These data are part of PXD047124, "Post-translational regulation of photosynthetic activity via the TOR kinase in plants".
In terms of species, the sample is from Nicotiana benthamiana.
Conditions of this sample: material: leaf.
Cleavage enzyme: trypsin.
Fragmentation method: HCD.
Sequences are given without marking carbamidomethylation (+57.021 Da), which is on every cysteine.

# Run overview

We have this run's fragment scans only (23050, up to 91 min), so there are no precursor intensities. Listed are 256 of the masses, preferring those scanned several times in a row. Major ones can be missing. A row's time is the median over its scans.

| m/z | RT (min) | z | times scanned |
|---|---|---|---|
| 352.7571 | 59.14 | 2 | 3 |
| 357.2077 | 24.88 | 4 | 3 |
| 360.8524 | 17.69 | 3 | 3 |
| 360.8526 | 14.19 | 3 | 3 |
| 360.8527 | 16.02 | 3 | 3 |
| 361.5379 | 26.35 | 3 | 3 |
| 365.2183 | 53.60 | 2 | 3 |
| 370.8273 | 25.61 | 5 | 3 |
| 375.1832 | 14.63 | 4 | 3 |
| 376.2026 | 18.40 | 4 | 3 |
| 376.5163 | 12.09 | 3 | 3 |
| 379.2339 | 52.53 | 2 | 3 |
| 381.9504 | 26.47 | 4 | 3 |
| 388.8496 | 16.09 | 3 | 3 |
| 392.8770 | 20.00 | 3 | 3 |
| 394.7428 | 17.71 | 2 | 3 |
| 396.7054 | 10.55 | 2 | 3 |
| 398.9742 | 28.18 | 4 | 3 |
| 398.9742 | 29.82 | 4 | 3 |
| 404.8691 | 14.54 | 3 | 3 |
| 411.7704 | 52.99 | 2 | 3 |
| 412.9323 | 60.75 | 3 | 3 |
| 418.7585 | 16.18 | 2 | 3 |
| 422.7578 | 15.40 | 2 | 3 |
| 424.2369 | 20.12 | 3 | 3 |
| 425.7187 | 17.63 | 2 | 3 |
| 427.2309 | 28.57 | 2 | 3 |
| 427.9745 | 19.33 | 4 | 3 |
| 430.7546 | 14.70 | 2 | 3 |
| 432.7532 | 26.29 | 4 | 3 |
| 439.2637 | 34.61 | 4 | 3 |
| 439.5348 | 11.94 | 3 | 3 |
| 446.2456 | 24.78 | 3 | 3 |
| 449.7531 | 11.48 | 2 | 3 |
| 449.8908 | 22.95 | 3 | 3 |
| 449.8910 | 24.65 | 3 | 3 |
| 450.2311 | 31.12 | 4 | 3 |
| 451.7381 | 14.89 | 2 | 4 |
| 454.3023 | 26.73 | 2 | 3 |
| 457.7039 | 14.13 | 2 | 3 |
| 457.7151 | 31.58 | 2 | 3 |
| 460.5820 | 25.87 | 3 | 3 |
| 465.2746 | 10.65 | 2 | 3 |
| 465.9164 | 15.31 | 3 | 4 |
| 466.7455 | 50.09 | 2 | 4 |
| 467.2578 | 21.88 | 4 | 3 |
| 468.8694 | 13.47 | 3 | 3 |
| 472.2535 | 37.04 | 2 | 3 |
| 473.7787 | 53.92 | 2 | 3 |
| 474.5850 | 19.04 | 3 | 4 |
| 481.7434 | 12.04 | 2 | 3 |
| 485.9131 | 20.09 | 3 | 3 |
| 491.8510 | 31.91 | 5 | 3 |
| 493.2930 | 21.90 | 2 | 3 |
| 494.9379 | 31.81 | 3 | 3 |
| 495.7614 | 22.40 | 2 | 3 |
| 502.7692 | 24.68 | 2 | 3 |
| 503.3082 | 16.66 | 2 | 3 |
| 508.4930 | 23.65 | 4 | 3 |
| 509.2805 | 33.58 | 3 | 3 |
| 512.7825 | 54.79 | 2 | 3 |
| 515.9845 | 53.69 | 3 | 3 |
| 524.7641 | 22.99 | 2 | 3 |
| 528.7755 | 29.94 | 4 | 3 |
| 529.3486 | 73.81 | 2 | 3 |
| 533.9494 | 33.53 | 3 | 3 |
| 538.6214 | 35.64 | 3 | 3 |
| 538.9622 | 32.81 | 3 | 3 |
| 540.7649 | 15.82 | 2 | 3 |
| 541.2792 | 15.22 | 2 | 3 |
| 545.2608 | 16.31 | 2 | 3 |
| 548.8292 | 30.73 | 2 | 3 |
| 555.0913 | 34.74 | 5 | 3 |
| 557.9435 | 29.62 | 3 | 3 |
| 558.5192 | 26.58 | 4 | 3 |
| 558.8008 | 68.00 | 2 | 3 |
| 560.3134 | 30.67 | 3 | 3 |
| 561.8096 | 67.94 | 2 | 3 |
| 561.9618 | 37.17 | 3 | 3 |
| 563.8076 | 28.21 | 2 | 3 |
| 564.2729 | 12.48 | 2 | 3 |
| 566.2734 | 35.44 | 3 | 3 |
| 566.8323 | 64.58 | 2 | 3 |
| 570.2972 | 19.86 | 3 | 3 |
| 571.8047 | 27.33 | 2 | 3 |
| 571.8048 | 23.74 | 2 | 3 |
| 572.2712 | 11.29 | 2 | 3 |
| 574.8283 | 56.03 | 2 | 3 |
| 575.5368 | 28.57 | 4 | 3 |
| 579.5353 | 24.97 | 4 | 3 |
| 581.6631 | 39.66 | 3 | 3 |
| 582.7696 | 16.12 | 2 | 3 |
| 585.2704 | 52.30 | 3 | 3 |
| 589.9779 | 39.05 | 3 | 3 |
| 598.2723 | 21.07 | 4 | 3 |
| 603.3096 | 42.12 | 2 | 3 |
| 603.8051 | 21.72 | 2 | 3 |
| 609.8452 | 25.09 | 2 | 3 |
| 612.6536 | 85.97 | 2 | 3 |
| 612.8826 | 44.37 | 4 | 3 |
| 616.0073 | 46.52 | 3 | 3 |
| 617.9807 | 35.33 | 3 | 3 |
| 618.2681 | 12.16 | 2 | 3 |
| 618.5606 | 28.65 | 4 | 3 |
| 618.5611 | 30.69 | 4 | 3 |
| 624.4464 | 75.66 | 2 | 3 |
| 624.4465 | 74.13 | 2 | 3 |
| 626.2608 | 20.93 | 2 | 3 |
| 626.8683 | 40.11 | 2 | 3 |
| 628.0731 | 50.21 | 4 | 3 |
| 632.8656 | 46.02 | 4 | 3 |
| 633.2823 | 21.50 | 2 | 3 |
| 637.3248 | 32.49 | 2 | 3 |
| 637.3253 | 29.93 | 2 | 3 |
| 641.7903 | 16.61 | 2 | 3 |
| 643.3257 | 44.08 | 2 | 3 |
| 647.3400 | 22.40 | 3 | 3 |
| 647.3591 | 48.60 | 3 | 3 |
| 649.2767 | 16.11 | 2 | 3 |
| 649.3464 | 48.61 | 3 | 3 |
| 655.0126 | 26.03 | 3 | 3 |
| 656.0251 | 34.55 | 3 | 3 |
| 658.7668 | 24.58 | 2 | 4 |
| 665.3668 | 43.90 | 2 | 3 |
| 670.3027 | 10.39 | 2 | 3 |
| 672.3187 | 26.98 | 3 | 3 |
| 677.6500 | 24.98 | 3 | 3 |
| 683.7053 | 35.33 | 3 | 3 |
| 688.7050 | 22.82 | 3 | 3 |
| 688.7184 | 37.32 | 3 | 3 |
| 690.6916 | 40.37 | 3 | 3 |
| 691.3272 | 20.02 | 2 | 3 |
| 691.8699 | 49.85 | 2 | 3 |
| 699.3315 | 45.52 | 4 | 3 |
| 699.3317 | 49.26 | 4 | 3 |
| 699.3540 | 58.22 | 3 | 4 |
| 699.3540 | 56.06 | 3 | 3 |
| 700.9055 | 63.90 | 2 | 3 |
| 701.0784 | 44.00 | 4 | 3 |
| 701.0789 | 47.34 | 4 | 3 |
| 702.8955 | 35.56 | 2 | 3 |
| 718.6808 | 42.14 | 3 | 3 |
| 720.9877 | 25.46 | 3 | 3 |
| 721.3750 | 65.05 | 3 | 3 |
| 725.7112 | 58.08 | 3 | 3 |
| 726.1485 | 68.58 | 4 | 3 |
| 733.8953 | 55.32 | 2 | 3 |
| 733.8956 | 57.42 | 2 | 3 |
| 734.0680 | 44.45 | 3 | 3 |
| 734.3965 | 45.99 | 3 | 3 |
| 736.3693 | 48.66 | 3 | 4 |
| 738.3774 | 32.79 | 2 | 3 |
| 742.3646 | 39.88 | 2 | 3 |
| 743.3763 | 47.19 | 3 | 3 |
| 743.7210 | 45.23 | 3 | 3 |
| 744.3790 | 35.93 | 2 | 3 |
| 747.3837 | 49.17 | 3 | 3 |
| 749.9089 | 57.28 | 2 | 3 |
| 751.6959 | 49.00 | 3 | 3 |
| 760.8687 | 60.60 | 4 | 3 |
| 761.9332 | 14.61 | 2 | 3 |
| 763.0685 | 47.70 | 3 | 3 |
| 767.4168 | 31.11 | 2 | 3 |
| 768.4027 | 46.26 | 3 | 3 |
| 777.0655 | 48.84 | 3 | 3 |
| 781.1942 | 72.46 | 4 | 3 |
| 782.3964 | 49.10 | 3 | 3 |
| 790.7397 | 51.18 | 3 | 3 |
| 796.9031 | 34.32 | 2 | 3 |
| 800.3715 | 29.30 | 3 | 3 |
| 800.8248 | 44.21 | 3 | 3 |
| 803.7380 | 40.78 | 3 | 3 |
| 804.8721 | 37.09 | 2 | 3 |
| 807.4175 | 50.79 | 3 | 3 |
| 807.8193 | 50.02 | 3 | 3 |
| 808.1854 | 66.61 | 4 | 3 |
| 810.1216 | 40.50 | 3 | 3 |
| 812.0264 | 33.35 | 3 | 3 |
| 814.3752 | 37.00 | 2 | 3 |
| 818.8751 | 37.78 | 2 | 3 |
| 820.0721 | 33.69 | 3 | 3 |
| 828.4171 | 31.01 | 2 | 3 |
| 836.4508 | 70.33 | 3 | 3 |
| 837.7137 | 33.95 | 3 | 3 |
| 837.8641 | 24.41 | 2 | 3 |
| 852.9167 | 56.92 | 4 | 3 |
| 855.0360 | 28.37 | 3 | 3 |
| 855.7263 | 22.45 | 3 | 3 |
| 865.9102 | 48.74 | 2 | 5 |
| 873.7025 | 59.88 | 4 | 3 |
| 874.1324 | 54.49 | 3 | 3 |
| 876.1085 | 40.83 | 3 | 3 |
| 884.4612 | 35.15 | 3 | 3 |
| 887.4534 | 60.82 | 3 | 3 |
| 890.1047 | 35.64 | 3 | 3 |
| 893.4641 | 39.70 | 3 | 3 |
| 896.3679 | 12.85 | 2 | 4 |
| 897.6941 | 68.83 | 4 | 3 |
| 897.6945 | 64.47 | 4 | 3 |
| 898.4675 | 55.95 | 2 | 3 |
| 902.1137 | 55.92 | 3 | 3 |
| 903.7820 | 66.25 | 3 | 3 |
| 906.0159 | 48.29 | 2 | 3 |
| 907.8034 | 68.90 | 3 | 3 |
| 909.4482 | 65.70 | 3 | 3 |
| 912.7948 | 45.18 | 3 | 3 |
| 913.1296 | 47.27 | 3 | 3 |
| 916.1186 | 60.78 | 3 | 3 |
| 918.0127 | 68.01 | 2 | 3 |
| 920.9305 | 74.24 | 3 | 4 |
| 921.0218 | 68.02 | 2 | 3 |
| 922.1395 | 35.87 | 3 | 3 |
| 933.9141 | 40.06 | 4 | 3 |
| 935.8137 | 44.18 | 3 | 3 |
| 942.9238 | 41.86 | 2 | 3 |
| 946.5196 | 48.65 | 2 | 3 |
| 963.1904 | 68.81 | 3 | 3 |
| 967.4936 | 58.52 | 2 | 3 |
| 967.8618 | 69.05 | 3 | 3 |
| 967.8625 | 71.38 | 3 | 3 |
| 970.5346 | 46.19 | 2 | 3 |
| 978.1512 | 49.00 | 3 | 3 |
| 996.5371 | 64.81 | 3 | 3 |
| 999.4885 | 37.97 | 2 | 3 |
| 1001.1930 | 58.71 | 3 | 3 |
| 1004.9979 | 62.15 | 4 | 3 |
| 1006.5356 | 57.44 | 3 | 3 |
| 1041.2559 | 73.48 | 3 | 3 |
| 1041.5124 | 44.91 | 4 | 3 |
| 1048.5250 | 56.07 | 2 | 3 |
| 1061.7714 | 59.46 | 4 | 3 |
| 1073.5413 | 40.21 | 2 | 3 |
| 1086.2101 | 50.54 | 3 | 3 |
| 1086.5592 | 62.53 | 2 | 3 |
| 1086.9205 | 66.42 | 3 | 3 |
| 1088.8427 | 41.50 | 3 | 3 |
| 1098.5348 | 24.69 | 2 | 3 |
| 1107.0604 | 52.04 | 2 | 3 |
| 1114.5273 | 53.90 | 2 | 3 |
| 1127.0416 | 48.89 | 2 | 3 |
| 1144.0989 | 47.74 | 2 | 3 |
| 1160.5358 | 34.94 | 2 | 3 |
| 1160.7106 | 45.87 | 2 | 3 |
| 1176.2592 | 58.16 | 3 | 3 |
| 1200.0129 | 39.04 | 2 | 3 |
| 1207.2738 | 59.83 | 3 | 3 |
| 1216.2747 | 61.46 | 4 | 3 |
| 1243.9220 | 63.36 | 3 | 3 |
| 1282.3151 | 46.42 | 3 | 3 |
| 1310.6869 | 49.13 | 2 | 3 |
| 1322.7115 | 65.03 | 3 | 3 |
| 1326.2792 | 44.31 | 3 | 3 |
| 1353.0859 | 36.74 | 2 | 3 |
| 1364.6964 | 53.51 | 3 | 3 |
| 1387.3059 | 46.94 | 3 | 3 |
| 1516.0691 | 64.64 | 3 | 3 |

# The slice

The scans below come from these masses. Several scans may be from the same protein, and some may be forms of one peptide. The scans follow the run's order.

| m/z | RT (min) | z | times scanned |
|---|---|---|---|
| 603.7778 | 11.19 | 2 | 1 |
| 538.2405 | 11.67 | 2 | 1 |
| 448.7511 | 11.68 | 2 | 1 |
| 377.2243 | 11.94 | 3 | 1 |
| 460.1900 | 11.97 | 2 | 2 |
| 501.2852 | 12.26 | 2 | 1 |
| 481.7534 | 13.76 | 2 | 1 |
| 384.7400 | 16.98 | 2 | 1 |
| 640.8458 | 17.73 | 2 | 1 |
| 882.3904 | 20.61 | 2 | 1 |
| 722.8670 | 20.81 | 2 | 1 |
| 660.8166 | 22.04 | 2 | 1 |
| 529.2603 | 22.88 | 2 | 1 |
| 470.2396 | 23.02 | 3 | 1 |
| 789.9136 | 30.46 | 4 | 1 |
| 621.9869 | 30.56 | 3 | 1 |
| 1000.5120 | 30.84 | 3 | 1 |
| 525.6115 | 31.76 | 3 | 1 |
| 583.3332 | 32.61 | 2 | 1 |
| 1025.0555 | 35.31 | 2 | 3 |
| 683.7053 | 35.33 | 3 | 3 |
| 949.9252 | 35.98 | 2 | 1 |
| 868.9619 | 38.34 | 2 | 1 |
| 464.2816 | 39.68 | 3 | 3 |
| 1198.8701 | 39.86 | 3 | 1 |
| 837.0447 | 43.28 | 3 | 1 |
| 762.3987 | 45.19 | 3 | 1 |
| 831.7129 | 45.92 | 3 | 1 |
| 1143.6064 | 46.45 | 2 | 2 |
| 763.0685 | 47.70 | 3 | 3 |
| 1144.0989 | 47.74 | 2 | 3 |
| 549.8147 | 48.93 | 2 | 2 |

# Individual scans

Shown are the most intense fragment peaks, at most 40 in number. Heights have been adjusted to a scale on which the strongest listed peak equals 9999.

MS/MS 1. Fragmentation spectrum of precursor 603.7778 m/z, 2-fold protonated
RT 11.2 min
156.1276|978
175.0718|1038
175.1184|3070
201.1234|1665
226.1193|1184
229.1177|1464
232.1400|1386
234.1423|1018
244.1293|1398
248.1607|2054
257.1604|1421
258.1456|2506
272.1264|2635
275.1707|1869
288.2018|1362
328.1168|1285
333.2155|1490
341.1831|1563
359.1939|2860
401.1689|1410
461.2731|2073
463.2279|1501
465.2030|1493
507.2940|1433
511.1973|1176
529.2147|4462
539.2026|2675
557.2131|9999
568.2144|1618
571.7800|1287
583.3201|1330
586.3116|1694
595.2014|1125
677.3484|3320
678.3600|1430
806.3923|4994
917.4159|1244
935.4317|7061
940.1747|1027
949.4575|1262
Putative IDs:
1. GDVEESESVQK [confident]
Peak identities: 275.17 [y2]; 461.27 [y4]; 677.35 [y6]; 806.39 [y7]; 935.43 [y8]; 272.13 [b3]; 401.17 [b4]; 257.16 [y2-H2O]; 258.15 [y2-NH3]; 917.42 [y8-H2O]; 244.13 [a3]

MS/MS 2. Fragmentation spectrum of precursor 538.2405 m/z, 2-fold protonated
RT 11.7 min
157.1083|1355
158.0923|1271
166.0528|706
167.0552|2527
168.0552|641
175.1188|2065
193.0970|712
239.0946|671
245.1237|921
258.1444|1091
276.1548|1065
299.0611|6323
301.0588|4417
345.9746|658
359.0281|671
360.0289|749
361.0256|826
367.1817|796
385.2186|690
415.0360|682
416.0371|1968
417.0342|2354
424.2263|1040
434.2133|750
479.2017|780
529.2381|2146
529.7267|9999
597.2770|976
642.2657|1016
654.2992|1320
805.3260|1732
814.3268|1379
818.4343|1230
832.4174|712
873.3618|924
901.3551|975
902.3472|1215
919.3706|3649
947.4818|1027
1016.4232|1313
Putative IDs:
1. RNYYGCSR [confident]
Peak identities: 175.12 [y1]; 479.20 [y4]; 642.27 [y5]; 805.33 [y6]; 919.37 [y7]; 434.21 [b3]; 597.28 [b4]; 654.30 [b5]; 814.33 [b6]; 901.36 [b7]; 157.11 [y1-H2O]; 158.09 [y1-NH3]; 245.12 [y2-NH3]; 902.35 [y7-NH3]; 873.36 [a7]; 529.24 [p-H2O²⁺]; 529.73 [p-NH3²⁺]

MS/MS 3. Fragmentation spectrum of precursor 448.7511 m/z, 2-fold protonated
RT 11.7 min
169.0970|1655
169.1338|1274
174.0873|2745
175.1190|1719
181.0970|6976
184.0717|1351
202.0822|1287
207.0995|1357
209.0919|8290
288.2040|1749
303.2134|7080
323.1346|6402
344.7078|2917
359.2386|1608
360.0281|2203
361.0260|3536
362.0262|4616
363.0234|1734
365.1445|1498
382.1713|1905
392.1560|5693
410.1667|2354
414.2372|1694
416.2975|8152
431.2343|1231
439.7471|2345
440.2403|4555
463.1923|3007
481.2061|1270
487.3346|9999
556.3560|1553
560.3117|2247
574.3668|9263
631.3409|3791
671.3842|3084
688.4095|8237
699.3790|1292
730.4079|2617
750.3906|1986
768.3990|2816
Putative IDs:
1. (-17.03)-QPNSAIRK [confident]
Peak identities: 303.21 [y2]; 416.30 [y3]; 487.33 [y4]; 574.37 [y5]; 688.41 [y6]; 344.71 [y6²⁺]; 209.09 [b2]; 323.13 [b3]; 410.17 [b4]; 481.21 [b5]; 750.39 [b7]; 556.36 [y5-H2O]; 671.38 [y6-NH3]; 392.16 [b4-H2O]; 463.19 [b5-H2O]; 181.10 [a2]; 382.17 [a4]; 439.75 [p-H2O²⁺]; 440.24 [p-NH3²⁺]; 174.09 [internal NS-CO]; 184.07 [internal NS-H2O]; 202.08 [internal NS]

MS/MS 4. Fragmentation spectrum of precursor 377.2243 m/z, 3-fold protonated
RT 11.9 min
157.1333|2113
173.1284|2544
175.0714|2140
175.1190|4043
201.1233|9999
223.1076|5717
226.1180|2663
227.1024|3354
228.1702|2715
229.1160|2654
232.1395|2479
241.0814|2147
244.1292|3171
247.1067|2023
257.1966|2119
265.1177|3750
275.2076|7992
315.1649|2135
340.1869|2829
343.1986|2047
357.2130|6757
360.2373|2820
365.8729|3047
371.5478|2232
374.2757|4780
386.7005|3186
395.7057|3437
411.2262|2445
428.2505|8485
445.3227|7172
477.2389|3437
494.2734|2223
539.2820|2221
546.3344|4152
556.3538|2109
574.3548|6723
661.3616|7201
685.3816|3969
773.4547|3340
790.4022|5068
Putative IDs:
1. KDIAQEAVKK [confident]
Peak identities: 275.21 [y2]; 374.28 [y3]; 574.35 [y5]; 773.45 [y7]; 244.13 [b2]; 357.21 [b3]; 428.25 [b4]; 257.20 [y2-H2O]; 685.38 [y6-NH3]; 343.20 [y6-NH3²⁺]; 226.12 [b2-H2O]; 227.10 [b2-NH3]; 340.19 [b3-NH3]; 411.23 [b4-NH3]; 539.28 [b5-NH3]; 371.55 [p-NH3³⁺]; 201.12 [internal DI-CO]; 228.17 [internal VK]; 229.12 [internal DI]

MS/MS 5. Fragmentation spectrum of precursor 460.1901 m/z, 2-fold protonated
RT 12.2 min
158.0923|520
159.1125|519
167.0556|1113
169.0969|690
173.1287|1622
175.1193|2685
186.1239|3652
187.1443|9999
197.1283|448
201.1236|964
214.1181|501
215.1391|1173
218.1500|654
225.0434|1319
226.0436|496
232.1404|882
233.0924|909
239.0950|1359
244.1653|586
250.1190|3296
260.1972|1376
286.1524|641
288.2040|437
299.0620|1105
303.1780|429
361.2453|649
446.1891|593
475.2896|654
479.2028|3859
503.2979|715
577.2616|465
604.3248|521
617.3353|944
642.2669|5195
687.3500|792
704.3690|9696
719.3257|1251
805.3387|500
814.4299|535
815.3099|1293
Relative to scan 2, this peptide measures about 156.10 Da lighter. Recurring here: scan 2's y1, y4, y5 and y6.
Putative IDs:
1. NYYGCSR [confident]
Peak identities: 175.12 [y1]; 479.20 [y4]; 642.27 [y5]; 805.34 [y6]; 158.09 [y1-NH3]; 250.12 [a2]

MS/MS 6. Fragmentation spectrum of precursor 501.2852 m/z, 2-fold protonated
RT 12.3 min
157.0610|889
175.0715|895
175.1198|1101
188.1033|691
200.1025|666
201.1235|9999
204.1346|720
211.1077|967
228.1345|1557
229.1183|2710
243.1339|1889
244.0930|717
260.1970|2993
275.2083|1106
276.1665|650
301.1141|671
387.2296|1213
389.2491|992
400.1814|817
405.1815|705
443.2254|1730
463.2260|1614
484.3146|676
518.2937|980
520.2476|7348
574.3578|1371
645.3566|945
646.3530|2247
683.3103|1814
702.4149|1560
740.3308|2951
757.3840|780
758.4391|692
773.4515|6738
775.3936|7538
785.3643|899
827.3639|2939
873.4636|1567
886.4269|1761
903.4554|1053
Relative to scan 4, this peptide measures about 128.10 Da lighter. Shared peaks include scan 4's y2, y5 and y7. Moved by the same mass: scan 4's b3 to 229.12 (b2 here).
Putative IDs:
1. DIAQEAVKK [confident]
Peak identities: 275.21 [y2]; 574.36 [y5]; 702.41 [y6]; 773.45 [y7]; 387.23 [y7²⁺]; 229.12 [b2]; 211.11 [b2-H2O]; 201.12 [a2]; 400.18 [internal AQEA]

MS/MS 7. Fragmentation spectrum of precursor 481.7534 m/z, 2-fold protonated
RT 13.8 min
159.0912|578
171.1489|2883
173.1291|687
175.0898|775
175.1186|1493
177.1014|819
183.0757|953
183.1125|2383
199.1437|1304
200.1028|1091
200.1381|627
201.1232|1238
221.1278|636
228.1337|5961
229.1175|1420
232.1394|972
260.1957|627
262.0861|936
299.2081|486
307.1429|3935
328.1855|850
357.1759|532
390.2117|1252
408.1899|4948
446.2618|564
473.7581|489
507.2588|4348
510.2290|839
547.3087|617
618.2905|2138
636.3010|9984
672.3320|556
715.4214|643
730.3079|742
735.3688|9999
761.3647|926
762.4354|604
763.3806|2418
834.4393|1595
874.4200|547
Putative IDs:
1. GAVVEVTCK [confident]
Peak identities: 307.14 [y2]; 408.19 [y3]; 507.26 [y4]; 636.30 [y5]; 735.37 [y6]; 834.44 [y7]; 228.13 [b3]; 618.29 [y5-H2O]; 200.14 [a3]; 171.15 [internal VV-CO]; 173.13 [internal VT-CO]; 183.11 [internal VT-H2O]; 199.14 [internal VV]; 201.12 [internal VT]; 229.12 [internal VE]; 262.09 [internal TC]; 328.19 [internal VVE]

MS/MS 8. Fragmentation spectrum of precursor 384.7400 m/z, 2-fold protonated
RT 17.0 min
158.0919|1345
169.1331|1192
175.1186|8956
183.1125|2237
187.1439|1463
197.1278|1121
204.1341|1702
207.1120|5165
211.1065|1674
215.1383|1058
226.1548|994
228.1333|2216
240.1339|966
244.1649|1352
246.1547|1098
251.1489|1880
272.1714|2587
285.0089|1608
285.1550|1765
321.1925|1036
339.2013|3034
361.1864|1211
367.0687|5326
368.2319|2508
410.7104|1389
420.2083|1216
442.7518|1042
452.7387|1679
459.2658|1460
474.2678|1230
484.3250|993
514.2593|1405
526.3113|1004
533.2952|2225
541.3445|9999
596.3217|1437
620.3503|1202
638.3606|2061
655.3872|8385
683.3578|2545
Putative IDs:
1. LNGVPLR [leaning]
2. INGVPLR [doubtful]
These differ only by I and L, which have the same mass.
Peak identities (first sequence): 175.12 [y1]; 484.33 [y4]; 541.34 [y5]; 655.39 [y6]; 228.13 [b2]; 285.16 [b3]; 158.09 [y1-NH3]; 368.23 [y3-NH3]; 638.36 [y6-NH3]; 211.11 [b2-NH3]; 169.13 [internal VP-CO]; 197.13 [internal VP]

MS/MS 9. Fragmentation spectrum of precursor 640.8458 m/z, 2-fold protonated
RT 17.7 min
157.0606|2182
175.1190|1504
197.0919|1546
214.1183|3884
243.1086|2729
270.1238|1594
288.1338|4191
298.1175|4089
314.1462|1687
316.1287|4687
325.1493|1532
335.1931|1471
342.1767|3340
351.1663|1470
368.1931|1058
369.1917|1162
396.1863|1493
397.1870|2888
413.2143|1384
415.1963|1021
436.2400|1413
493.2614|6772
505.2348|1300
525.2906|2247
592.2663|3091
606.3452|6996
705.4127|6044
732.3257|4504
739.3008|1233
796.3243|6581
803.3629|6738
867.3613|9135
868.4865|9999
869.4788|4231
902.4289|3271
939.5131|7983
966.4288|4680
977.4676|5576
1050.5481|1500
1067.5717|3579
Putative IDs:
1. VNQAYVIGTSTK [confident]
Peak identities: 335.19 [y3]; 436.24 [y4]; 493.26 [y5]; 606.35 [y6]; 705.41 [y7]; 939.51 [y9]; 1067.57 [y10]; 214.12 [b2]; 342.18 [b3]; 413.21 [b4]; 1050.55 [y10-NH3]; 197.09 [b2-NH3]; 325.15 [b3-NH3]; 396.19 [b4-NH3]; 243.11 [internal NQ]; 314.15 [internal NQA]

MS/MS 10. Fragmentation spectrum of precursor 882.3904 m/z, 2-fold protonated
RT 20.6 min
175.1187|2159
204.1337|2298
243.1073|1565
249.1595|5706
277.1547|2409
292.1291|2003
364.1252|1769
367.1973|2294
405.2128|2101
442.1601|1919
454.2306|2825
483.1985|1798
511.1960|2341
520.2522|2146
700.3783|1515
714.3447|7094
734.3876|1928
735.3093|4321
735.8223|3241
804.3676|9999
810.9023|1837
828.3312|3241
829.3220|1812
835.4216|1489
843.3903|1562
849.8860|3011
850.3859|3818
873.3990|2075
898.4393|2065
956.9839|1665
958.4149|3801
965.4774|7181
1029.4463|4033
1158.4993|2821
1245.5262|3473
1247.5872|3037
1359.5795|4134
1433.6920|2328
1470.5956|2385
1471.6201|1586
Putative IDs:
1. LYQNSEADEPYSYGK [confident]
Peak identities: 204.13 [y2]; 367.20 [y3]; 454.23 [y4]; 714.34 [y6]; 843.39 [y7]; 958.41 [y8]; 1029.45 [y9]; 1158.50 [y10]; 1245.53 [y11]; 1359.58 [y12]; 277.15 [b2]; 405.21 [b3]; 1470.60 [y13-NH3]; 735.31 [y13-H2O²⁺]; 249.16 [a2]; 243.11 [internal QN]; 292.13 [internal YQ]

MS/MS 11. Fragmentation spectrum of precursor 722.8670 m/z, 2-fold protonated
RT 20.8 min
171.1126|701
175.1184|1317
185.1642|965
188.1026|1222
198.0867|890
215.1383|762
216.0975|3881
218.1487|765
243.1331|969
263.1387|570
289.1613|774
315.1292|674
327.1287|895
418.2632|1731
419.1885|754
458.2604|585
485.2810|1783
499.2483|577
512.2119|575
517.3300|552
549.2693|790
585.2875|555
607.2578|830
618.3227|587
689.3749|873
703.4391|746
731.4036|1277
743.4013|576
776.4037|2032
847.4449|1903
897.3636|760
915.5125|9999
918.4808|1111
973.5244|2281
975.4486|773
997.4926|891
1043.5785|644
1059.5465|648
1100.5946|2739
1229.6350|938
Putative IDs:
1. NTEGQPDSVVSLAK [confident]
Peak identities: 218.15 [y2]; 418.26 [y4]; 517.33 [y5]; 703.44 [y7]; 915.51 [y9]; 458.26 [y9²⁺]; 1043.58 [y10]; 1100.59 [y11]; 1229.64 [y12]; 216.10 [b2]; 198.09 [b2-H2O]; 327.13 [b3-H2O]; 512.21 [b5-H2O]; 188.10 [a2]; 315.13 [internal EGQ]; 585.29 [internal PDSVVS]

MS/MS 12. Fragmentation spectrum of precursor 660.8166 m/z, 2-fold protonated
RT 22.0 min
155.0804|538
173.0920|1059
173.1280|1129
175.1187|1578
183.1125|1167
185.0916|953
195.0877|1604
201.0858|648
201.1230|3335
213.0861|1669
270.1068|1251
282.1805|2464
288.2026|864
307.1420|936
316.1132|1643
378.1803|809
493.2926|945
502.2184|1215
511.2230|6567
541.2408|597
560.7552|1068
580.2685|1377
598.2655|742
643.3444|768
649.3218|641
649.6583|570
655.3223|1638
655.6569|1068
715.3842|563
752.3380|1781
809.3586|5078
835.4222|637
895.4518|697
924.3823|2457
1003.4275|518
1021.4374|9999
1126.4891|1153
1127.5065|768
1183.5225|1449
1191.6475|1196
Putative IDs:
1. LSVPDGPGGYACK [confident]
Peak identities: 307.14 [y2]; 378.18 [y3]; 541.24 [y4]; 598.27 [y5]; 752.34 [y7]; 809.36 [y8]; 924.38 [y9]; 1021.44 [y10]; 511.22 [y10²⁺]; 560.76 [y11²⁺]; 201.12 [b2]; 1003.43 [y10-H2O]; 502.22 [y10-H2O²⁺]; 183.11 [b2-H2O]; 282.18 [b3-H2O]; 173.13 [a2]; 155.08 [internal GP]; 185.09 [internal PD-CO]; 213.09 [internal PD]; 270.11 [internal PDG]

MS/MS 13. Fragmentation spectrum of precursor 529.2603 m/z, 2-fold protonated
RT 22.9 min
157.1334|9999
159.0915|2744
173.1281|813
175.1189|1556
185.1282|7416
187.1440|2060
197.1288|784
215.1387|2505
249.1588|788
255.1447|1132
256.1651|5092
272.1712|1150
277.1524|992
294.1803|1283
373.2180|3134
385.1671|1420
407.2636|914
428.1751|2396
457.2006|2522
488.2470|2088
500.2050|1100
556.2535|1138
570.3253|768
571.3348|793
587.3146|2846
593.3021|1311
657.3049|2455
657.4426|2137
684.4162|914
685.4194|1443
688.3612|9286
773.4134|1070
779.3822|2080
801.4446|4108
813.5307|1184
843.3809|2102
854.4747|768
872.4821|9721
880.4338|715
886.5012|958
Putative IDs:
1. LTWTAM(+15.99)YR [confident]
Peak identities: 175.12 [y1]; 556.25 [y4]; 657.30 [y5]; 843.38 [y6]; 215.14 [b2]; 593.30 [y5-CH4SO]; 779.38 [y6-CH4SO]; 880.43 [y7-CH4SO]; 197.13 [b2-H2O]; 187.14 [a2]; 159.09 [W immonium]
Probable second peptide in the scan: AIALTVDTPR (2+, m/z 528.81): 185.13 [b2]; 256.17 [b3]; 272.17 [y2]; 373.22 [y3]; 488.25 [y4]; 587.31 [y5]; 688.36 [y6]; 801.44 [y7]; 872.48 [y8]

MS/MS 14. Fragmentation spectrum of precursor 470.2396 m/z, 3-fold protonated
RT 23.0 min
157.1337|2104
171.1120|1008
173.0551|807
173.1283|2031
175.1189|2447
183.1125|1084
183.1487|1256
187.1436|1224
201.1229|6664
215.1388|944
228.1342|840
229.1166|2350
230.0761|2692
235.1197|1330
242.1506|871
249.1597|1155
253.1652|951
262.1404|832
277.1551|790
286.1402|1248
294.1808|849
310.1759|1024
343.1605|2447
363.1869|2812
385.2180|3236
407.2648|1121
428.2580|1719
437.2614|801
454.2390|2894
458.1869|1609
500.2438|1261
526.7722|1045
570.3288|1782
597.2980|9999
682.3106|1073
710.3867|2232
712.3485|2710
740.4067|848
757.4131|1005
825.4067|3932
Putative IDs:
1. GALDGGIDIPHSEK [tentative]
2. GALDGGLDIPHSEK [tentative]
These differ only by I and L, which have the same mass.
Peak identities (first sequence): 363.19 [y3]; 500.24 [y4]; 597.30 [y5]; 710.39 [y6]; 825.41 [y7]; 526.77 [y10²⁺]; 242.15 [b3]; 228.13 [internal GGI]; 230.08 [internal DGG]; 286.14 [internal LDG]; 343.16 [internal LDGG]

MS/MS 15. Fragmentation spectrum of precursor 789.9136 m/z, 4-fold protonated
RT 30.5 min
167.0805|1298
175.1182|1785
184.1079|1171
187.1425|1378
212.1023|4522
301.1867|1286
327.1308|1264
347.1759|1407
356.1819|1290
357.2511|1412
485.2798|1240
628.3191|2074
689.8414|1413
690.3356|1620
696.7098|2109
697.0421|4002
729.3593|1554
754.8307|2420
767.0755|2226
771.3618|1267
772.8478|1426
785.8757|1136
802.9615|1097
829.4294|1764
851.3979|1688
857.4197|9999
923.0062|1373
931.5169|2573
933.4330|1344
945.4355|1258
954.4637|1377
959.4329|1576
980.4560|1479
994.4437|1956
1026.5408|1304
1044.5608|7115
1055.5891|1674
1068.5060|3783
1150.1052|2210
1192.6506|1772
Putative IDs:
1. RANQGTTQPNPEQESVLLHAQQQIALQR with an M+1 precursor [fairly confident]
Peak identities: 175.12 [y1]; 1055.59 [y9]; 1192.65 [y10]; 802.96 [y14²⁺]; 931.52 [y16²⁺]; 1044.56 [y18²⁺]; 696.71 [y18³⁺]; 1150.11 [y20²⁺]; 767.08 [y20³⁺]; 628.32 [b6]; 729.36 [b7]; 857.42 [b8]; 954.46 [b9]; 1068.51 [b10]; 923.01 [y16-NH3²⁺]; 356.18 [b7-H2O²⁺]; 829.43 [a8]; 184.11 [internal PN-CO]; 212.10 [internal PN]; 697.04 [y18³⁺ 13C]

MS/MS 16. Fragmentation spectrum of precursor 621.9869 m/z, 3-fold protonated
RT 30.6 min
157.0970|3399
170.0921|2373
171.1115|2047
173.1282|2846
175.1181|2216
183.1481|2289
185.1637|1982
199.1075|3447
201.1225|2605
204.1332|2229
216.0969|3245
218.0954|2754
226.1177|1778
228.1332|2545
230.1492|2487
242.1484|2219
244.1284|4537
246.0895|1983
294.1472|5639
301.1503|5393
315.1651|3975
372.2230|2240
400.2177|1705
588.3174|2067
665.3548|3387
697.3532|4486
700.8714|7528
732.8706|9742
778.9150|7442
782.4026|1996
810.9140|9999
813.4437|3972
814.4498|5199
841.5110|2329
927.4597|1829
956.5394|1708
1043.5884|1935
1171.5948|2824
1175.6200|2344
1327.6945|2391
Putative IDs:
1. SGVGVASMGVMRPELVM(+15.99)K [fairly confident]
Peak identities: 294.15 [y2]; 1175.62 [y10]; 588.32 [y10²⁺]; 697.35 [y12²⁺]; 732.87 [y13²⁺]; 782.40 [y14²⁺]; 810.91 [y15²⁺]; 244.13 [b3]; 301.15 [b4]; 400.22 [b5]; 230.15 [y2-CH4SO]; 665.35 [y12-CH4SO²⁺]; 700.87 [y13-CH4SO²⁺]; 778.92 [y15-CH4SO²⁺]; 226.12 [b3-H2O]; 372.22 [a5]; 228.13 [internal GVA]; 315.17 [internal GVAS]

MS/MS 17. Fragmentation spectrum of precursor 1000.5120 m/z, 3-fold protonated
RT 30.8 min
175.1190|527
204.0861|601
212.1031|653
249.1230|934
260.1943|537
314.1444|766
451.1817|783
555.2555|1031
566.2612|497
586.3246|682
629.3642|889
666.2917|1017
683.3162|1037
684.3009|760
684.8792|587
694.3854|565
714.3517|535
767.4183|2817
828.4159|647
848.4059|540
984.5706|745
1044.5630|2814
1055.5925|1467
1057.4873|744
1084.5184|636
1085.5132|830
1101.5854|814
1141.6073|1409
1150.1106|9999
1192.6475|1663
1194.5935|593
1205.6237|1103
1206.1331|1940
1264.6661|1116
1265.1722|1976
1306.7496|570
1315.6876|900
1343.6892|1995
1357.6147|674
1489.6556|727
Putative IDs:
1. ANQGTTQPNPEQESVLLHAQQQIALQR [fairly confident]
Peak identities: 175.12 [y1]; 984.57 [y8]; 1055.59 [y9]; 1192.65 [y10]; 1044.56 [y18²⁺]; 1101.59 [y19²⁺]; 1150.11 [y20²⁺]; 1264.67 [y22²⁺]; 1343.69 [y24²⁺]; 314.14 [b3]; 1141.61 [y20-NH3²⁺]; 1205.62 [y21-NH3²⁺]; 555.26 [b6-H2O]; 683.32 [b7-H2O]; 684.30 [b7-NH3]; 212.10 [internal PN]; 1206.13 [y21-NH3²⁺ 13C]; 1265.17 [y22²⁺ 13C]

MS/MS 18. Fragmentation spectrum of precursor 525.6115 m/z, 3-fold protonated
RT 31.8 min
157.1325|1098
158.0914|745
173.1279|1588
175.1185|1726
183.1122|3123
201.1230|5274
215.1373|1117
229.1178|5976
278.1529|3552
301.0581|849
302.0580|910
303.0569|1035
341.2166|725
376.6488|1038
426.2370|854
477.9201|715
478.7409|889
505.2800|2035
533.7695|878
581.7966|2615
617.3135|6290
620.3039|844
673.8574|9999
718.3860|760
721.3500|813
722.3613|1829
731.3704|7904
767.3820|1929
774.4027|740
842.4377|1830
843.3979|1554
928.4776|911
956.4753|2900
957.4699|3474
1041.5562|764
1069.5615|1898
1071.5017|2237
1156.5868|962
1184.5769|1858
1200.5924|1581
Putative IDs:
1. LDLAGRDLTDNLMK [confident]
Peak identities: 278.15 [y2]; 505.28 [y4]; 620.30 [y5]; 721.35 [y6]; 581.80 [y10²⁺]; 617.31 [y11²⁺]; 673.86 [y12²⁺]; 731.37 [y13²⁺]; 229.12 [b2]; 722.36 [y13-H2O²⁺]; 201.12 [a2]; 215.14 [internal LT]

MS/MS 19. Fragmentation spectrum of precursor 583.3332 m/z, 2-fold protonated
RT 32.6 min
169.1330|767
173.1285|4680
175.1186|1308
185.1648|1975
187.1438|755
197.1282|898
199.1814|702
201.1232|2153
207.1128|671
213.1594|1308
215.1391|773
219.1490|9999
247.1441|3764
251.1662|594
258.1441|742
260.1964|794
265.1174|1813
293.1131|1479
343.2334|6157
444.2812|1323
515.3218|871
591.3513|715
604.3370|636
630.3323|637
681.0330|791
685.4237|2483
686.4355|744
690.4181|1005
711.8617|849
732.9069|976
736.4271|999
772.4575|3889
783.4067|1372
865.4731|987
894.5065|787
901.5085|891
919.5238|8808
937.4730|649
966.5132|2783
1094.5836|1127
Putative IDs:
1. FVFSGLATPVK [confident]
Peak identities: 343.23 [y3]; 444.28 [y4]; 515.32 [y5]; 685.42 [y7]; 772.46 [y8]; 919.52 [y9]; 247.14 [b2]; 901.51 [y9-H2O]; 219.15 [a2]; 169.13 [internal PV-CO]; 197.13 [internal PV]; 258.14 [internal SGL]

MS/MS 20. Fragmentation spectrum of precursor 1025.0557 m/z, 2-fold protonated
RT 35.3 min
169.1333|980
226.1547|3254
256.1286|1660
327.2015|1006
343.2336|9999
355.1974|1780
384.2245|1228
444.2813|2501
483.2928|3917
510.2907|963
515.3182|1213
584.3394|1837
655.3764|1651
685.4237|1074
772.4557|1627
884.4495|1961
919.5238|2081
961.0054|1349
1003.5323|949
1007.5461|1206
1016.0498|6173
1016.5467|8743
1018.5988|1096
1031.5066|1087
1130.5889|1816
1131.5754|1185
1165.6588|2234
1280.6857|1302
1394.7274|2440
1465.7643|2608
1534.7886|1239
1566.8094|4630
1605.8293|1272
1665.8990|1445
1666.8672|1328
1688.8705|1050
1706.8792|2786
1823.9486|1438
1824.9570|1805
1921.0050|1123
Relative to scan 19, this peptide measures about 883.44 Da heavier. Shared peaks include that scan's y3, y4, y5, y7, y8 and y9. Moved by the same mass: that scan's b2 to 1130.59 (b11 here).
Putative IDs:
1. KPSAVTANDFVFSGLATPVK [confident]
Peak identities: 343.23 [y3]; 444.28 [y4]; 515.32 [y5]; 685.42 [y7]; 772.46 [y8]; 919.52 [y9]; 1018.60 [y10]; 1165.66 [y11]; 1280.69 [y12]; 1394.73 [y13]; 1465.76 [y14]; 1566.81 [y15]; 1823.95 [y18]; 1921.01 [y19]; 961.01 [y19²⁺]; 226.15 [b2]; 384.22 [b4]; 483.29 [b5]; 584.34 [b6]; 655.38 [b7]; 884.45 [b9]; 1031.51 [b10]; 1130.59 [b11]; 1534.79 [b15]; 1605.83 [b16]; 1706.88 [b17]; 1688.87 [b17-H2O]; 1016.05 [p-H2O²⁺]; 1016.55 [p-NH3²⁺]; 256.13 [internal PSA]; 355.20 [internal PSAV]; 1824.96 [y18 13C]

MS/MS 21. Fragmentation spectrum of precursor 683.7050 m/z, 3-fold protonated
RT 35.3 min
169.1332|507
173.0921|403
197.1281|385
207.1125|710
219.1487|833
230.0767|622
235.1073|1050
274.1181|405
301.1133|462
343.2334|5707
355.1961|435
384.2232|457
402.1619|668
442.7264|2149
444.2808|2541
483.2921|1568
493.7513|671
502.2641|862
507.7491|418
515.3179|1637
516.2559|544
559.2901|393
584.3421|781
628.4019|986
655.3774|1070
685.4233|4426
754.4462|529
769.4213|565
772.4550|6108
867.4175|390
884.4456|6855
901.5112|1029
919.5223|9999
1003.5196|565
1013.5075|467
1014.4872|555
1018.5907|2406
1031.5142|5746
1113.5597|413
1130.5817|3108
Same neutral mass as scan 20, at another charge and at about the same time. The peaks in common include that scan's b11, y3, y4, y5, y7, y8, y9 and y10.
Putative IDs:
1. KPSAVTANDFVFSGLATPVK [confident]
Peak identities: 343.23 [y3]; 444.28 [y4]; 515.32 [y5]; 628.40 [y6]; 685.42 [y7]; 772.46 [y8]; 919.52 [y9]; 1018.59 [y10]; 384.22 [b4]; 483.29 [b5]; 584.34 [b6]; 655.38 [b7]; 769.42 [b8]; 884.45 [b9]; 442.73 [b9²⁺]; 1031.51 [b10]; 516.26 [b10²⁺]; 1130.58 [b11]; 754.45 [y8-H2O]; 901.51 [y9-H2O]; 867.42 [b9-NH3]; 1013.51 [b10-H2O]; 1014.49 [b10-NH3]; 507.75 [b10-NH3²⁺]; 1113.56 [b11-NH3]; 1003.52 [a10]; 169.13 [internal PV-CO]; 173.09 [internal TA]; 197.13 [internal PV]; 207.11 [internal FS-CO]; 230.08 [internal ND]; 235.11 [internal FS]; 301.11 [internal AND]; 355.20 [internal PSAV]; 402.16 [internal TAND]

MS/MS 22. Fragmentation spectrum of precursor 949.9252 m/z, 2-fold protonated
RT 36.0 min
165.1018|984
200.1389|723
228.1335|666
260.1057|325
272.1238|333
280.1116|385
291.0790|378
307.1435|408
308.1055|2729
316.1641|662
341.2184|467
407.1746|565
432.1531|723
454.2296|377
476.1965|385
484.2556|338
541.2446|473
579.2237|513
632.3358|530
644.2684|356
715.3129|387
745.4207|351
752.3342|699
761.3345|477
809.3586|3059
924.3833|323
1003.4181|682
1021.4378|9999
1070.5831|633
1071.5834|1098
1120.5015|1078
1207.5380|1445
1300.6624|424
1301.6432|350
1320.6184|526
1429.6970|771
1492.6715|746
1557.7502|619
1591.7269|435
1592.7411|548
Compared with scan 12, this peptide measures about 578.22 Da heavier. Shared peaks include scan 12's y2, y4, y7, y8, y9 and y10.
Putative IDs:
1. FCVGDLSVPDGPGGYACK [confident]
Peak identities: 307.14 [y2]; 541.24 [y4]; 752.33 [y7]; 809.36 [y8]; 924.38 [y9]; 1021.44 [y10]; 1120.50 [y11]; 1207.54 [y12]; 1320.62 [y13]; 1492.67 [y15]; 1591.73 [y16]; 308.11 [b2]; 407.17 [b3]; 579.22 [b5]; 1003.42 [y10-H2O]; 761.33 [b7-H2O]; 280.11 [a2]; 260.11 [internal CV]; 272.12 [internal VGD]; 432.15 [internal CVGD]; 1592.74 [y16 13C]

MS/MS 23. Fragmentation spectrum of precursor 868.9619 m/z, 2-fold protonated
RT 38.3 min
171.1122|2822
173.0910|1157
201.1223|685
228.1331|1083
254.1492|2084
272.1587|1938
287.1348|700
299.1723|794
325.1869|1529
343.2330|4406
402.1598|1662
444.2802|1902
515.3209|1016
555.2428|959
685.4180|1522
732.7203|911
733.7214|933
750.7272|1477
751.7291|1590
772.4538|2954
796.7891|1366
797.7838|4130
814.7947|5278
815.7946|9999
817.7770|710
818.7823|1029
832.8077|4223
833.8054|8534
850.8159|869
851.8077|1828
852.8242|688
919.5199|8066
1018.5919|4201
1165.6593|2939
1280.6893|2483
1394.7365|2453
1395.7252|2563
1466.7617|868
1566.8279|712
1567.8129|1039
Against scan 21, this peptide measures about 312.18 Da lighter. Recurring here: scan 21's y3, y4, y5, y7, y8, y9 and y10. Moved by the same mass: that scan's b5 to 171.11 (b2 here), b6 to 272.16 (b3 here).
Putative IDs:
1. AVTANDFVFSGLATPVK [confident]
Peak identities: 343.23 [y3]; 444.28 [y4]; 515.32 [y5]; 685.42 [y7]; 772.45 [y8]; 919.52 [y9]; 1018.59 [y10]; 1165.66 [y11]; 1280.69 [y12]; 1394.74 [y13]; 1566.83 [y15]; 171.11 [b2]; 272.16 [b3]; 254.15 [b3-H2O]; 325.19 [b4-H2O]; 555.24 [b6-NH3]; 173.09 [internal TA]; 201.12 [internal VT]; 287.13 [internal TAN]; 402.16 [internal TAND]

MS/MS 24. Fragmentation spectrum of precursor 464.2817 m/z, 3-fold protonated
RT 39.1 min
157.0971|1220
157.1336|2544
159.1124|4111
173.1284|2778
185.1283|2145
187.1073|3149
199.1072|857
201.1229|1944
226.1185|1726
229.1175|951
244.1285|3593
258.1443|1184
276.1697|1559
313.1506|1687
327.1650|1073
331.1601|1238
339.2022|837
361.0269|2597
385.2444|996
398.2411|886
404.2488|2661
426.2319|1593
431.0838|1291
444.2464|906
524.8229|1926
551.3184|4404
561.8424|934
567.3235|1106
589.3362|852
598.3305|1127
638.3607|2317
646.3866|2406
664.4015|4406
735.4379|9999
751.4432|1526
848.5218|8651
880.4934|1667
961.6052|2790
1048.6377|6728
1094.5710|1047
Putative IDs:
1. VSGVSLLALFKEK [confident]
Peak identities: 404.25 [y3]; 551.32 [y4]; 664.40 [y5]; 735.44 [y6]; 848.52 [y7]; 961.61 [y8]; 1048.64 [y9]; 524.82 [y9²⁺]; 646.39 [y12²⁺]; 187.11 [b2]; 244.13 [b3]; 258.14 [y2-H2O]; 226.12 [b3-H2O]; 159.11 [a2]; 157.10 [internal GV]; 157.13 [internal LA-CO]; 173.13 [internal SL-CO]; 185.13 [internal LA]; 201.12 [internal SL]; 276.17 [internal FK]; 331.16 [internal SGVS]; 385.24 [internal SLLA]

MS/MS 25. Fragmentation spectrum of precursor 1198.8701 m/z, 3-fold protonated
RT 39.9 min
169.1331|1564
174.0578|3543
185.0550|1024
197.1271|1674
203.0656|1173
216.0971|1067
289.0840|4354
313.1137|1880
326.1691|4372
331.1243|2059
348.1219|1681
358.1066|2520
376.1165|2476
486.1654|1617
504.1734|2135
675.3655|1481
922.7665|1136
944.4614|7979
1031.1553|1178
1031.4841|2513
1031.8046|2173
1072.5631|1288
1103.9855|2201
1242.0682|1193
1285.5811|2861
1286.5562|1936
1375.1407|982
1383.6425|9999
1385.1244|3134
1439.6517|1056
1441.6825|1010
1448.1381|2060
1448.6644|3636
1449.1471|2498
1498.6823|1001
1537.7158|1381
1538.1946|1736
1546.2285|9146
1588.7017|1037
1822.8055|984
Putative IDs:
1. (+42.01)-MDSQPVEPVSYICGDCGQENTLKPGDVIQCR [fairly confident]
Peak identities: 675.37 [y5]; 944.46 [y8]; 1072.56 [y9]; 1103.99 [y19²⁺]; 1242.07 [y21²⁺]; 1285.58 [y22²⁺]; 1383.64 [y24²⁺]; 1448.14 [y25²⁺]; 1546.23 [y27²⁺]; 174.06 [b1]; 289.08 [b2]; 376.12 [b3]; 504.17 [b4]; 1375.14 [y24-NH3²⁺]; 1439.65 [y25-NH3²⁺]; 1537.72 [y27-NH3²⁺]; 358.11 [b3-H2O]; 486.17 [b4-H2O]; 348.12 [a3]; 169.13 [internal PV-CO]; 185.06 [internal DS-H2O]; 197.13 [internal PV]; 203.07 [internal DS]; 216.10 [internal SQ]; 313.11 [internal DSQ-H2O]; 326.17 [internal PVE]; 331.12 [internal DSQ]

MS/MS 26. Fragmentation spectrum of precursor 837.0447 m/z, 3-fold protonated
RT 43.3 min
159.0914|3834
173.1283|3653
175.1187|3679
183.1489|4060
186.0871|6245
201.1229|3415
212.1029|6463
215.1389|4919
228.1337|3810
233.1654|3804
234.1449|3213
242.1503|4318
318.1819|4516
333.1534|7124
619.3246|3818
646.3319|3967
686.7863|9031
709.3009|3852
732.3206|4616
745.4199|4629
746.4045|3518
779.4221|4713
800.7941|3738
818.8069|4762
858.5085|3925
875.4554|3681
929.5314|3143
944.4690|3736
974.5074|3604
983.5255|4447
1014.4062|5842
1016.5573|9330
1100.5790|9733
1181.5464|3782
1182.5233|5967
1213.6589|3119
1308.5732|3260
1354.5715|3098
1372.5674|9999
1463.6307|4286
Putative IDs:
1. ANFLEALQSYPNFGTM(+15.99)GSTDDSK [fairly confident]
Peak identities: 234.14 [y2]; 709.30 [y7]; 1014.41 [y10]; 1372.57 [y13]; 686.79 [y13²⁺]; 186.09 [b2]; 333.15 [b3]; 1308.57 [y13-CH4SO]; 1354.57 [y13-H2O]

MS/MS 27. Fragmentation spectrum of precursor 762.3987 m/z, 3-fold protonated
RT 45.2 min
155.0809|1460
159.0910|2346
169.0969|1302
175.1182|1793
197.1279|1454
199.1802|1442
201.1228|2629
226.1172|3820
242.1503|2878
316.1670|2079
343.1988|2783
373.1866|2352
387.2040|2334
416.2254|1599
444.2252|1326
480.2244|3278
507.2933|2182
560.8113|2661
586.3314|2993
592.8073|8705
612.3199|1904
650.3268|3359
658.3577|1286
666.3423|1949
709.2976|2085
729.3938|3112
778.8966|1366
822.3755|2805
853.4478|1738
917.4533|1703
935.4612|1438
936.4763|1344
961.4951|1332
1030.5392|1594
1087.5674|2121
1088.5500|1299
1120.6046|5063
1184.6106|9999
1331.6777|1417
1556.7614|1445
Putative IDs:
1. AAVTPAFAPQFPGLN(-17.03)GLGISM(+15.99)AR [leaning]
Peak identities: 175.12 [y1]; 480.22 [y4]; 650.33 [y6]; 917.45 [y9]; 1030.54 [y10]; 1087.57 [y11]; 1184.61 [y12]; 592.81 [y12²⁺]; 1331.68 [y13]; 666.34 [y13²⁺]; 778.90 [y15²⁺]; 242.15 [b3]; 343.20 [b4]; 658.36 [b7]; 729.39 [b8]; 416.23 [y4-CH4SO]; 586.33 [y6-CH4SO]; 853.45 [y9-CH4SO]; 1120.60 [y12-CH4SO]; 560.81 [y12-CH4SO²⁺]; 155.08 [internal PG]; 169.10 [internal PA]; 201.12 [internal VT]; 226.12 [internal PQ]; 316.17 [internal PAF]; 373.19 [internal PQF]; 387.20 [internal PAFA]; 444.23 [internal FAPQ]

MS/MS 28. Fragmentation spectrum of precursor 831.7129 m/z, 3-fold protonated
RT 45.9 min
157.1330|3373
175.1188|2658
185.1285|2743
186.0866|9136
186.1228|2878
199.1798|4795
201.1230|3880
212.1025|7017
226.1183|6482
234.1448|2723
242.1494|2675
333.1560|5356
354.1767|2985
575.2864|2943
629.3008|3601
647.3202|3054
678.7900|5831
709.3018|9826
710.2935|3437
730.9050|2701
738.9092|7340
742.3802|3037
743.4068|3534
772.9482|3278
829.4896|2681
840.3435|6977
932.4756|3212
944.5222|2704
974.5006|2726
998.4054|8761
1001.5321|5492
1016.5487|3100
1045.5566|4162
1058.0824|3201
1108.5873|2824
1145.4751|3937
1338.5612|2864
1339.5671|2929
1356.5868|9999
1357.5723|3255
Against scan 26, the neutral mass is about 16.00 Da lighter. Shared peaks include scan 26's b2, b3, y2 and y7. Moved by the same mass, divided by the ion's charge: scan 26's y10 to 998.41, y13 to 1356.59, y13²⁺ to 678.79.
Putative IDs:
1. ANFLEALQSYPNFGTMGSTDDSK [fairly confident]
Peak identities: 234.14 [y2]; 709.30 [y7]; 840.34 [y8]; 998.41 [y10]; 1145.48 [y11]; 1356.59 [y13]; 678.79 [y13²⁺]; 186.09 [b2]; 333.16 [b3]; 575.29 [b5]; 974.50 [b9]; 1338.56 [y13-H2O]; 1339.57 [y13-NH3]; 629.30 [b6-NH3]; 742.38 [b7-NH3]; 157.13 [internal AL-CO]; 185.13 [internal AL]; 212.10 [internal PN]; 242.15 [internal LQ]

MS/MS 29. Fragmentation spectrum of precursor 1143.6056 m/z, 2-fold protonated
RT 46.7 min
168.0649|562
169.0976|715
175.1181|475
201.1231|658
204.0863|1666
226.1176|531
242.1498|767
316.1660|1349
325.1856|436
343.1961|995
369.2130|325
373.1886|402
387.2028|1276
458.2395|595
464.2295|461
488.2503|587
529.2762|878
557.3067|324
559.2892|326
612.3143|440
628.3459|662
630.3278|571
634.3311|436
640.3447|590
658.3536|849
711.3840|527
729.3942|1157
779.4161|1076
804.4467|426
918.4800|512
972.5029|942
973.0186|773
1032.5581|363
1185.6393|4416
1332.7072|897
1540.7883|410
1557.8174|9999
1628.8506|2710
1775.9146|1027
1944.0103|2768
Putative IDs:
1. AAVTPAFAPQFPGLNGLGISMAR [confident]
Peak identities: 175.12 [y1]; 464.23 [y4]; 634.33 [y6]; 804.45 [y8]; 918.48 [y9]; 1185.64 [y12]; 1332.71 [y13]; 1557.82 [y15]; 779.42 [y15²⁺]; 1628.85 [y16]; 1775.91 [y17]; 1944.01 [y19]; 972.50 [y19²⁺]; 242.15 [b3]; 343.20 [b4]; 658.35 [b7]; 729.39 [b8]; 1540.79 [y15-NH3]; 325.19 [b4-H2O]; 640.34 [b7-H2O]; 711.38 [b8-H2O]; 169.10 [internal PA]; 201.12 [internal VT]; 226.12 [internal PQ]; 316.17 [internal PAF]; 369.21 [internal AVTP]; 373.19 [internal PQF]; 387.20 [internal PAFA]; 612.31 [internal PAFAPQ]

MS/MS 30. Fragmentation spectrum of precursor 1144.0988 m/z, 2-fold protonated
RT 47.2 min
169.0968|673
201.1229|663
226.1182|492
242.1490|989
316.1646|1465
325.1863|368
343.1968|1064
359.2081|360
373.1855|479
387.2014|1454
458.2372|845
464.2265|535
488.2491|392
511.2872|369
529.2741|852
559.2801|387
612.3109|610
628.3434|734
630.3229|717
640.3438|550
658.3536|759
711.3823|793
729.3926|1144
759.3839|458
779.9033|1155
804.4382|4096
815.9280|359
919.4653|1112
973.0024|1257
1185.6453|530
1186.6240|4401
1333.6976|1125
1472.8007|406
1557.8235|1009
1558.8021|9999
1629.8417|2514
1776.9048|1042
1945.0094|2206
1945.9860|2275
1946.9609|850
Against scan 29, this peptide measures about 0.99 Da heavier. The peaks in common include scan 29's b3, b4, b7, b8, y4 and y8. Moved by the same mass, divided by the ion's charge: scan 29's y9 to 919.47, y12 to 1186.62, y13 to 1333.70, y15 to 1558.80, y15²⁺ to 779.90.
Putative IDs:
1. AAVTPAFAPQFPGLN(+0.98)GLGISMAR [fairly confident]
Peak identities: 464.23 [y4]; 804.44 [y8]; 919.47 [y9]; 1186.62 [y12]; 1333.70 [y13]; 1558.80 [y15]; 779.90 [y15²⁺]; 1629.84 [y16]; 1776.90 [y17]; 1945.01 [y19]; 973.00 [y19²⁺]; 242.15 [b3]; 343.20 [b4]; 511.29 [b6]; 658.35 [b7]; 729.39 [b8]; 325.19 [b4-H2O]; 640.34 [b7-H2O]; 711.38 [b8-H2O]; 169.10 [internal PA]; 201.12 [internal VT]; 226.12 [internal PQ]; 316.16 [internal PAF]; 373.19 [internal PQF]; 387.20 [internal PAFA]; 612.31 [internal PAFAPQ]

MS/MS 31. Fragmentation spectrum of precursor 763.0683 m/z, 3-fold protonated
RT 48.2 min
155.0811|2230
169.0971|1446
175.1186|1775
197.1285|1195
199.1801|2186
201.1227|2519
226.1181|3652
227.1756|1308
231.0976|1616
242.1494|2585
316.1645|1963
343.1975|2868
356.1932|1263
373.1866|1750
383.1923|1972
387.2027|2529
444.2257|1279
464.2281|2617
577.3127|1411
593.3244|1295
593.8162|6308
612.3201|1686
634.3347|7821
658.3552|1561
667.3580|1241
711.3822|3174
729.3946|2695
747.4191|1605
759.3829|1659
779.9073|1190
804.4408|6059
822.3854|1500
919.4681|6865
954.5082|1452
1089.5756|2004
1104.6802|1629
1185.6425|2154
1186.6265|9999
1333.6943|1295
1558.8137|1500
The same neutral mass as scan 30, in a different charge state. The peaks in common include scan 30's b8, y4, y8, y9, y12, y13, y15 and y15²⁺.
Putative IDs:
1. AAVTPAFAPQFPGLN(+0.98)GLGISMAR [confident]
Peak identities: 175.12 [y1]; 464.23 [y4]; 577.31 [y5]; 634.33 [y6]; 747.42 [y7]; 804.44 [y8]; 919.47 [y9]; 1089.58 [y11]; 1186.63 [y12]; 593.82 [y12²⁺]; 1333.69 [y13]; 667.36 [y13²⁺]; 1558.81 [y15]; 779.91 [y15²⁺]; 242.15 [b3]; 343.20 [b4]; 658.36 [b7]; 729.39 [b8]; 954.51 [b10]; 711.38 [b8-H2O]; 155.08 [internal PG]; 169.10 [internal PA]; 201.12 [internal VT]; 226.12 [internal PQ]; 316.16 [internal PAF]; 373.19 [internal PQF]; 383.19 [internal PGLN(+0.98)]; 387.20 [internal PAFA]; 444.23 [internal FAPQ]

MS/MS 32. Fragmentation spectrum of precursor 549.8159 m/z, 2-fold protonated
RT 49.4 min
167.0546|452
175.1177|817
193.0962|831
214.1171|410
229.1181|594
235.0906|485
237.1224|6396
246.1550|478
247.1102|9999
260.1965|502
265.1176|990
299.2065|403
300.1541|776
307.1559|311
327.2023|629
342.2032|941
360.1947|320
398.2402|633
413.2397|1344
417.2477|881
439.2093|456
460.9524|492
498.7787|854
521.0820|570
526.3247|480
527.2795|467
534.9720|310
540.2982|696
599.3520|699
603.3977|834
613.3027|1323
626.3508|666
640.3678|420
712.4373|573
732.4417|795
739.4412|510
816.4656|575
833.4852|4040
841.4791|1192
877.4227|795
Putative IDs:
1. LDLAIGGVIPM [confident]
Peak identities: 247.11 [y2]; 360.19 [y3]; 229.12 [b2]; 342.20 [b3]; 413.24 [b4]; 526.32 [b5]; 640.37 [b7]; 739.44 [b8]; 214.12 [internal GGV]; 300.15 [internal DLA]; 327.20 [internal IGGV]

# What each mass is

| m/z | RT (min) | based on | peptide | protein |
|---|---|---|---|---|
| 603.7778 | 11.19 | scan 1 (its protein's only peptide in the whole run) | GDVEESESVQK | Serine/arginine repetitive matrix protein 1 (A0A1S3ZIP2) (rests on one peptide) |
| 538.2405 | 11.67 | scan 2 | RNYYGCSR | Glycine-rich protein-like (A0A1S3ZWU9) |
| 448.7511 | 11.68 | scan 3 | (-17.03)-QPNSAIRK | 40S ribosomal protein S23 (A0A1U7W217) |
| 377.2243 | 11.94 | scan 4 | KDIAQEAVKK | 60S ribosomal protein L24-like (A0A1U7XLQ7) |
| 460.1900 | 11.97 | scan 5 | NYYGCSR | Glycine-rich protein-like (A0A1S3ZWU9) |
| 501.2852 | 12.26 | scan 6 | DIAQEAVKK | 60S ribosomal protein L24-like (A0A1U7XLQ7) |
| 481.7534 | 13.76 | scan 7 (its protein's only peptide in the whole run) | GAVVEVTCK | Extensin-2-like (A0A1U7VE43) (rests on one peptide) |
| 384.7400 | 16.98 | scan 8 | LNGVPLR (I or L uncertain) | 60S ribosomal protein L6-like isoform X1 (A0A1U7WD54) |
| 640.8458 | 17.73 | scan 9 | VNQAYVIGTSTK | 60S ribosomal protein L6-like isoform X1 (A0A1U7WD54) |
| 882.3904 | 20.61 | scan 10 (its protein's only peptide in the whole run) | LYQNSEADEPYSYGK | Uncharacterized protein LOC104222840 isoform X1 (A0A1U7W5I1) (rests on one peptide) |
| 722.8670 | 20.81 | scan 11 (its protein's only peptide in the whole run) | NTEGQPDSVVSLAK | Malic enzyme (A0A1U7XW71) (rests on one peptide) |
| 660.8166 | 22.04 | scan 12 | LSVPDGPGGYACK | Germin-like protein (A0A1U7WYB1) |
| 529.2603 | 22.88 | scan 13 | LTWTAM(+15.99)YR | 60S ribosomal protein L24-like (A0A1U7XLQ7) |
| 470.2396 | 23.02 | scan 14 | GALDGGIDIPHSEK (I or L uncertain) | 60S ribosomal protein L5 (A0A1U7VZU9) |
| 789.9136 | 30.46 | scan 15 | RANQGTTQPNPEQESVLLHAQQQIALQR with an M+1 precursor | Splicing factor U2af large subunit (A0A1U7XSX2) |
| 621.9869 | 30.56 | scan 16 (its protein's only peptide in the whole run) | SGVGVASMGVMRPELVM(+15.99)K | V-type proton ATPase 16 kDa proteolipid subunit (Q40585) (rests on one peptide) |
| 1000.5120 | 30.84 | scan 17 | ANQGTTQPNPEQESVLLHAQQQIALQR | Splicing factor U2af large subunit (A0A1U7XSX2) |
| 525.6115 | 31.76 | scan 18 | LDLAGRDLTDNLMK | a variant or close relative of Actin-7 (A0A1U7V1U6) |
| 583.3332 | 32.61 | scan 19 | FVFSGLATPVK | Germin-like protein (A0A1U7WYB1) |
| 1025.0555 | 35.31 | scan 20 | KPSAVTANDFVFSGLATPVK | Germin-like protein (A0A1U7WYB1) |
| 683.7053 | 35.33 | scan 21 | KPSAVTANDFVFSGLATPVK | Germin-like protein (A0A1U7WYB1) |
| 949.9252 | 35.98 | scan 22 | FCVGDLSVPDGPGGYACK | Germin-like protein (A0A1U7WYB1) |
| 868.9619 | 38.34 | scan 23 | AVTANDFVFSGLATPVK | Germin-like protein (A0A1U7WYB1) |
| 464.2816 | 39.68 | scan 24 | VSGVSLLALFKEK | 40S ribosomal protein S23 (A0A1U7W217) |
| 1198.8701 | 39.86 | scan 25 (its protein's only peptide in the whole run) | (+42.01)-MDSQPVEPVSYICGDCGQENTLKPGDVIQCR | DNA-directed RNA polymerases II, IV and V subunit 12 (A0A1S3YYT4) (rests on one peptide) |
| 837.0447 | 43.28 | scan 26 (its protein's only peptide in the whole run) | ANFLEALQSYPNFGTM(+15.99)GSTDDSK | chitinase (A0A1U7WGJ2) (rests on one peptide) |
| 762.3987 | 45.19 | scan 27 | AAVTPAFAPQFPGLN(-17.03)GLGISM(+15.99)AR (uncertain) | Germin-like protein (A0A1U7WYB1), if the peptide is right |
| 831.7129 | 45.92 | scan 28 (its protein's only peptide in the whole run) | ANFLEALQSYPNFGTMGSTDDSK | chitinase (A0A1U7WGJ2) (rests on one peptide) |
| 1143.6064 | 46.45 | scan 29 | AAVTPAFAPQFPGLNGLGISMAR | Germin-like protein (A0A1U7WYB1) |
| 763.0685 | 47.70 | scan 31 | AAVTPAFAPQFPGLN(+0.98)GLGISMAR | Germin-like protein (A0A1U7WYB1) |
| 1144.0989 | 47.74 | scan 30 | AAVTPAFAPQFPGLN(+0.98)GLGISMAR | Germin-like protein (A0A1U7WYB1) |
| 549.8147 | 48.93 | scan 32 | LDLAIGGVIPM | Germin-like protein (A0A1U7WYB1) |

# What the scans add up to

- Scans 2 and 5: 2 peptides of Glycine-rich protein-like (LOC107791294, A0A1S3ZWU9, Nicotiana tabacum). These scans cover residues 111-118 of its 137 residues.
- Scans 3 and 24: 2 peptides of 40S ribosomal protein S23 (LOC104223004, A0A1U7W217, Nicotiana sylvestris). These scans cover residues 60-67 and 124-136 of its 142 residues.
- Scans 4, 6 and 13: 3 peptides of 60S ribosomal protein L24-like (LOC104235770, A0A1U7XLQ7, Nicotiana sylvestris). These scans cover residues 51-58 and 63-72 of its 164 residues.
- Scans 8 and 9: 2 peptides of 60S ribosomal protein L6-like isoform X1 (LOC104222608, A0A1U7WD54, Nicotiana sylvestris). These scans cover residues 122-128 and 130-141 of its 230 residues.
- Scans 12, 19, 20, 21, 22, 23, 29, 30, 31 and 32: 7 peptides of Germin-like protein (LOC104233238, A0A1U7WYB1, Nicotiana sylvestris). These scans cover residues 23-60 and 67-100 of its 210 residues. Scan 27 may belong here too.
- Scans 15 and 17: 2 peptides of Splicing factor U2af large subunit (LOC104240831, A0A1U7XSX2, Nicotiana sylvestris). These scans cover residues 414-441 of its 553 residues.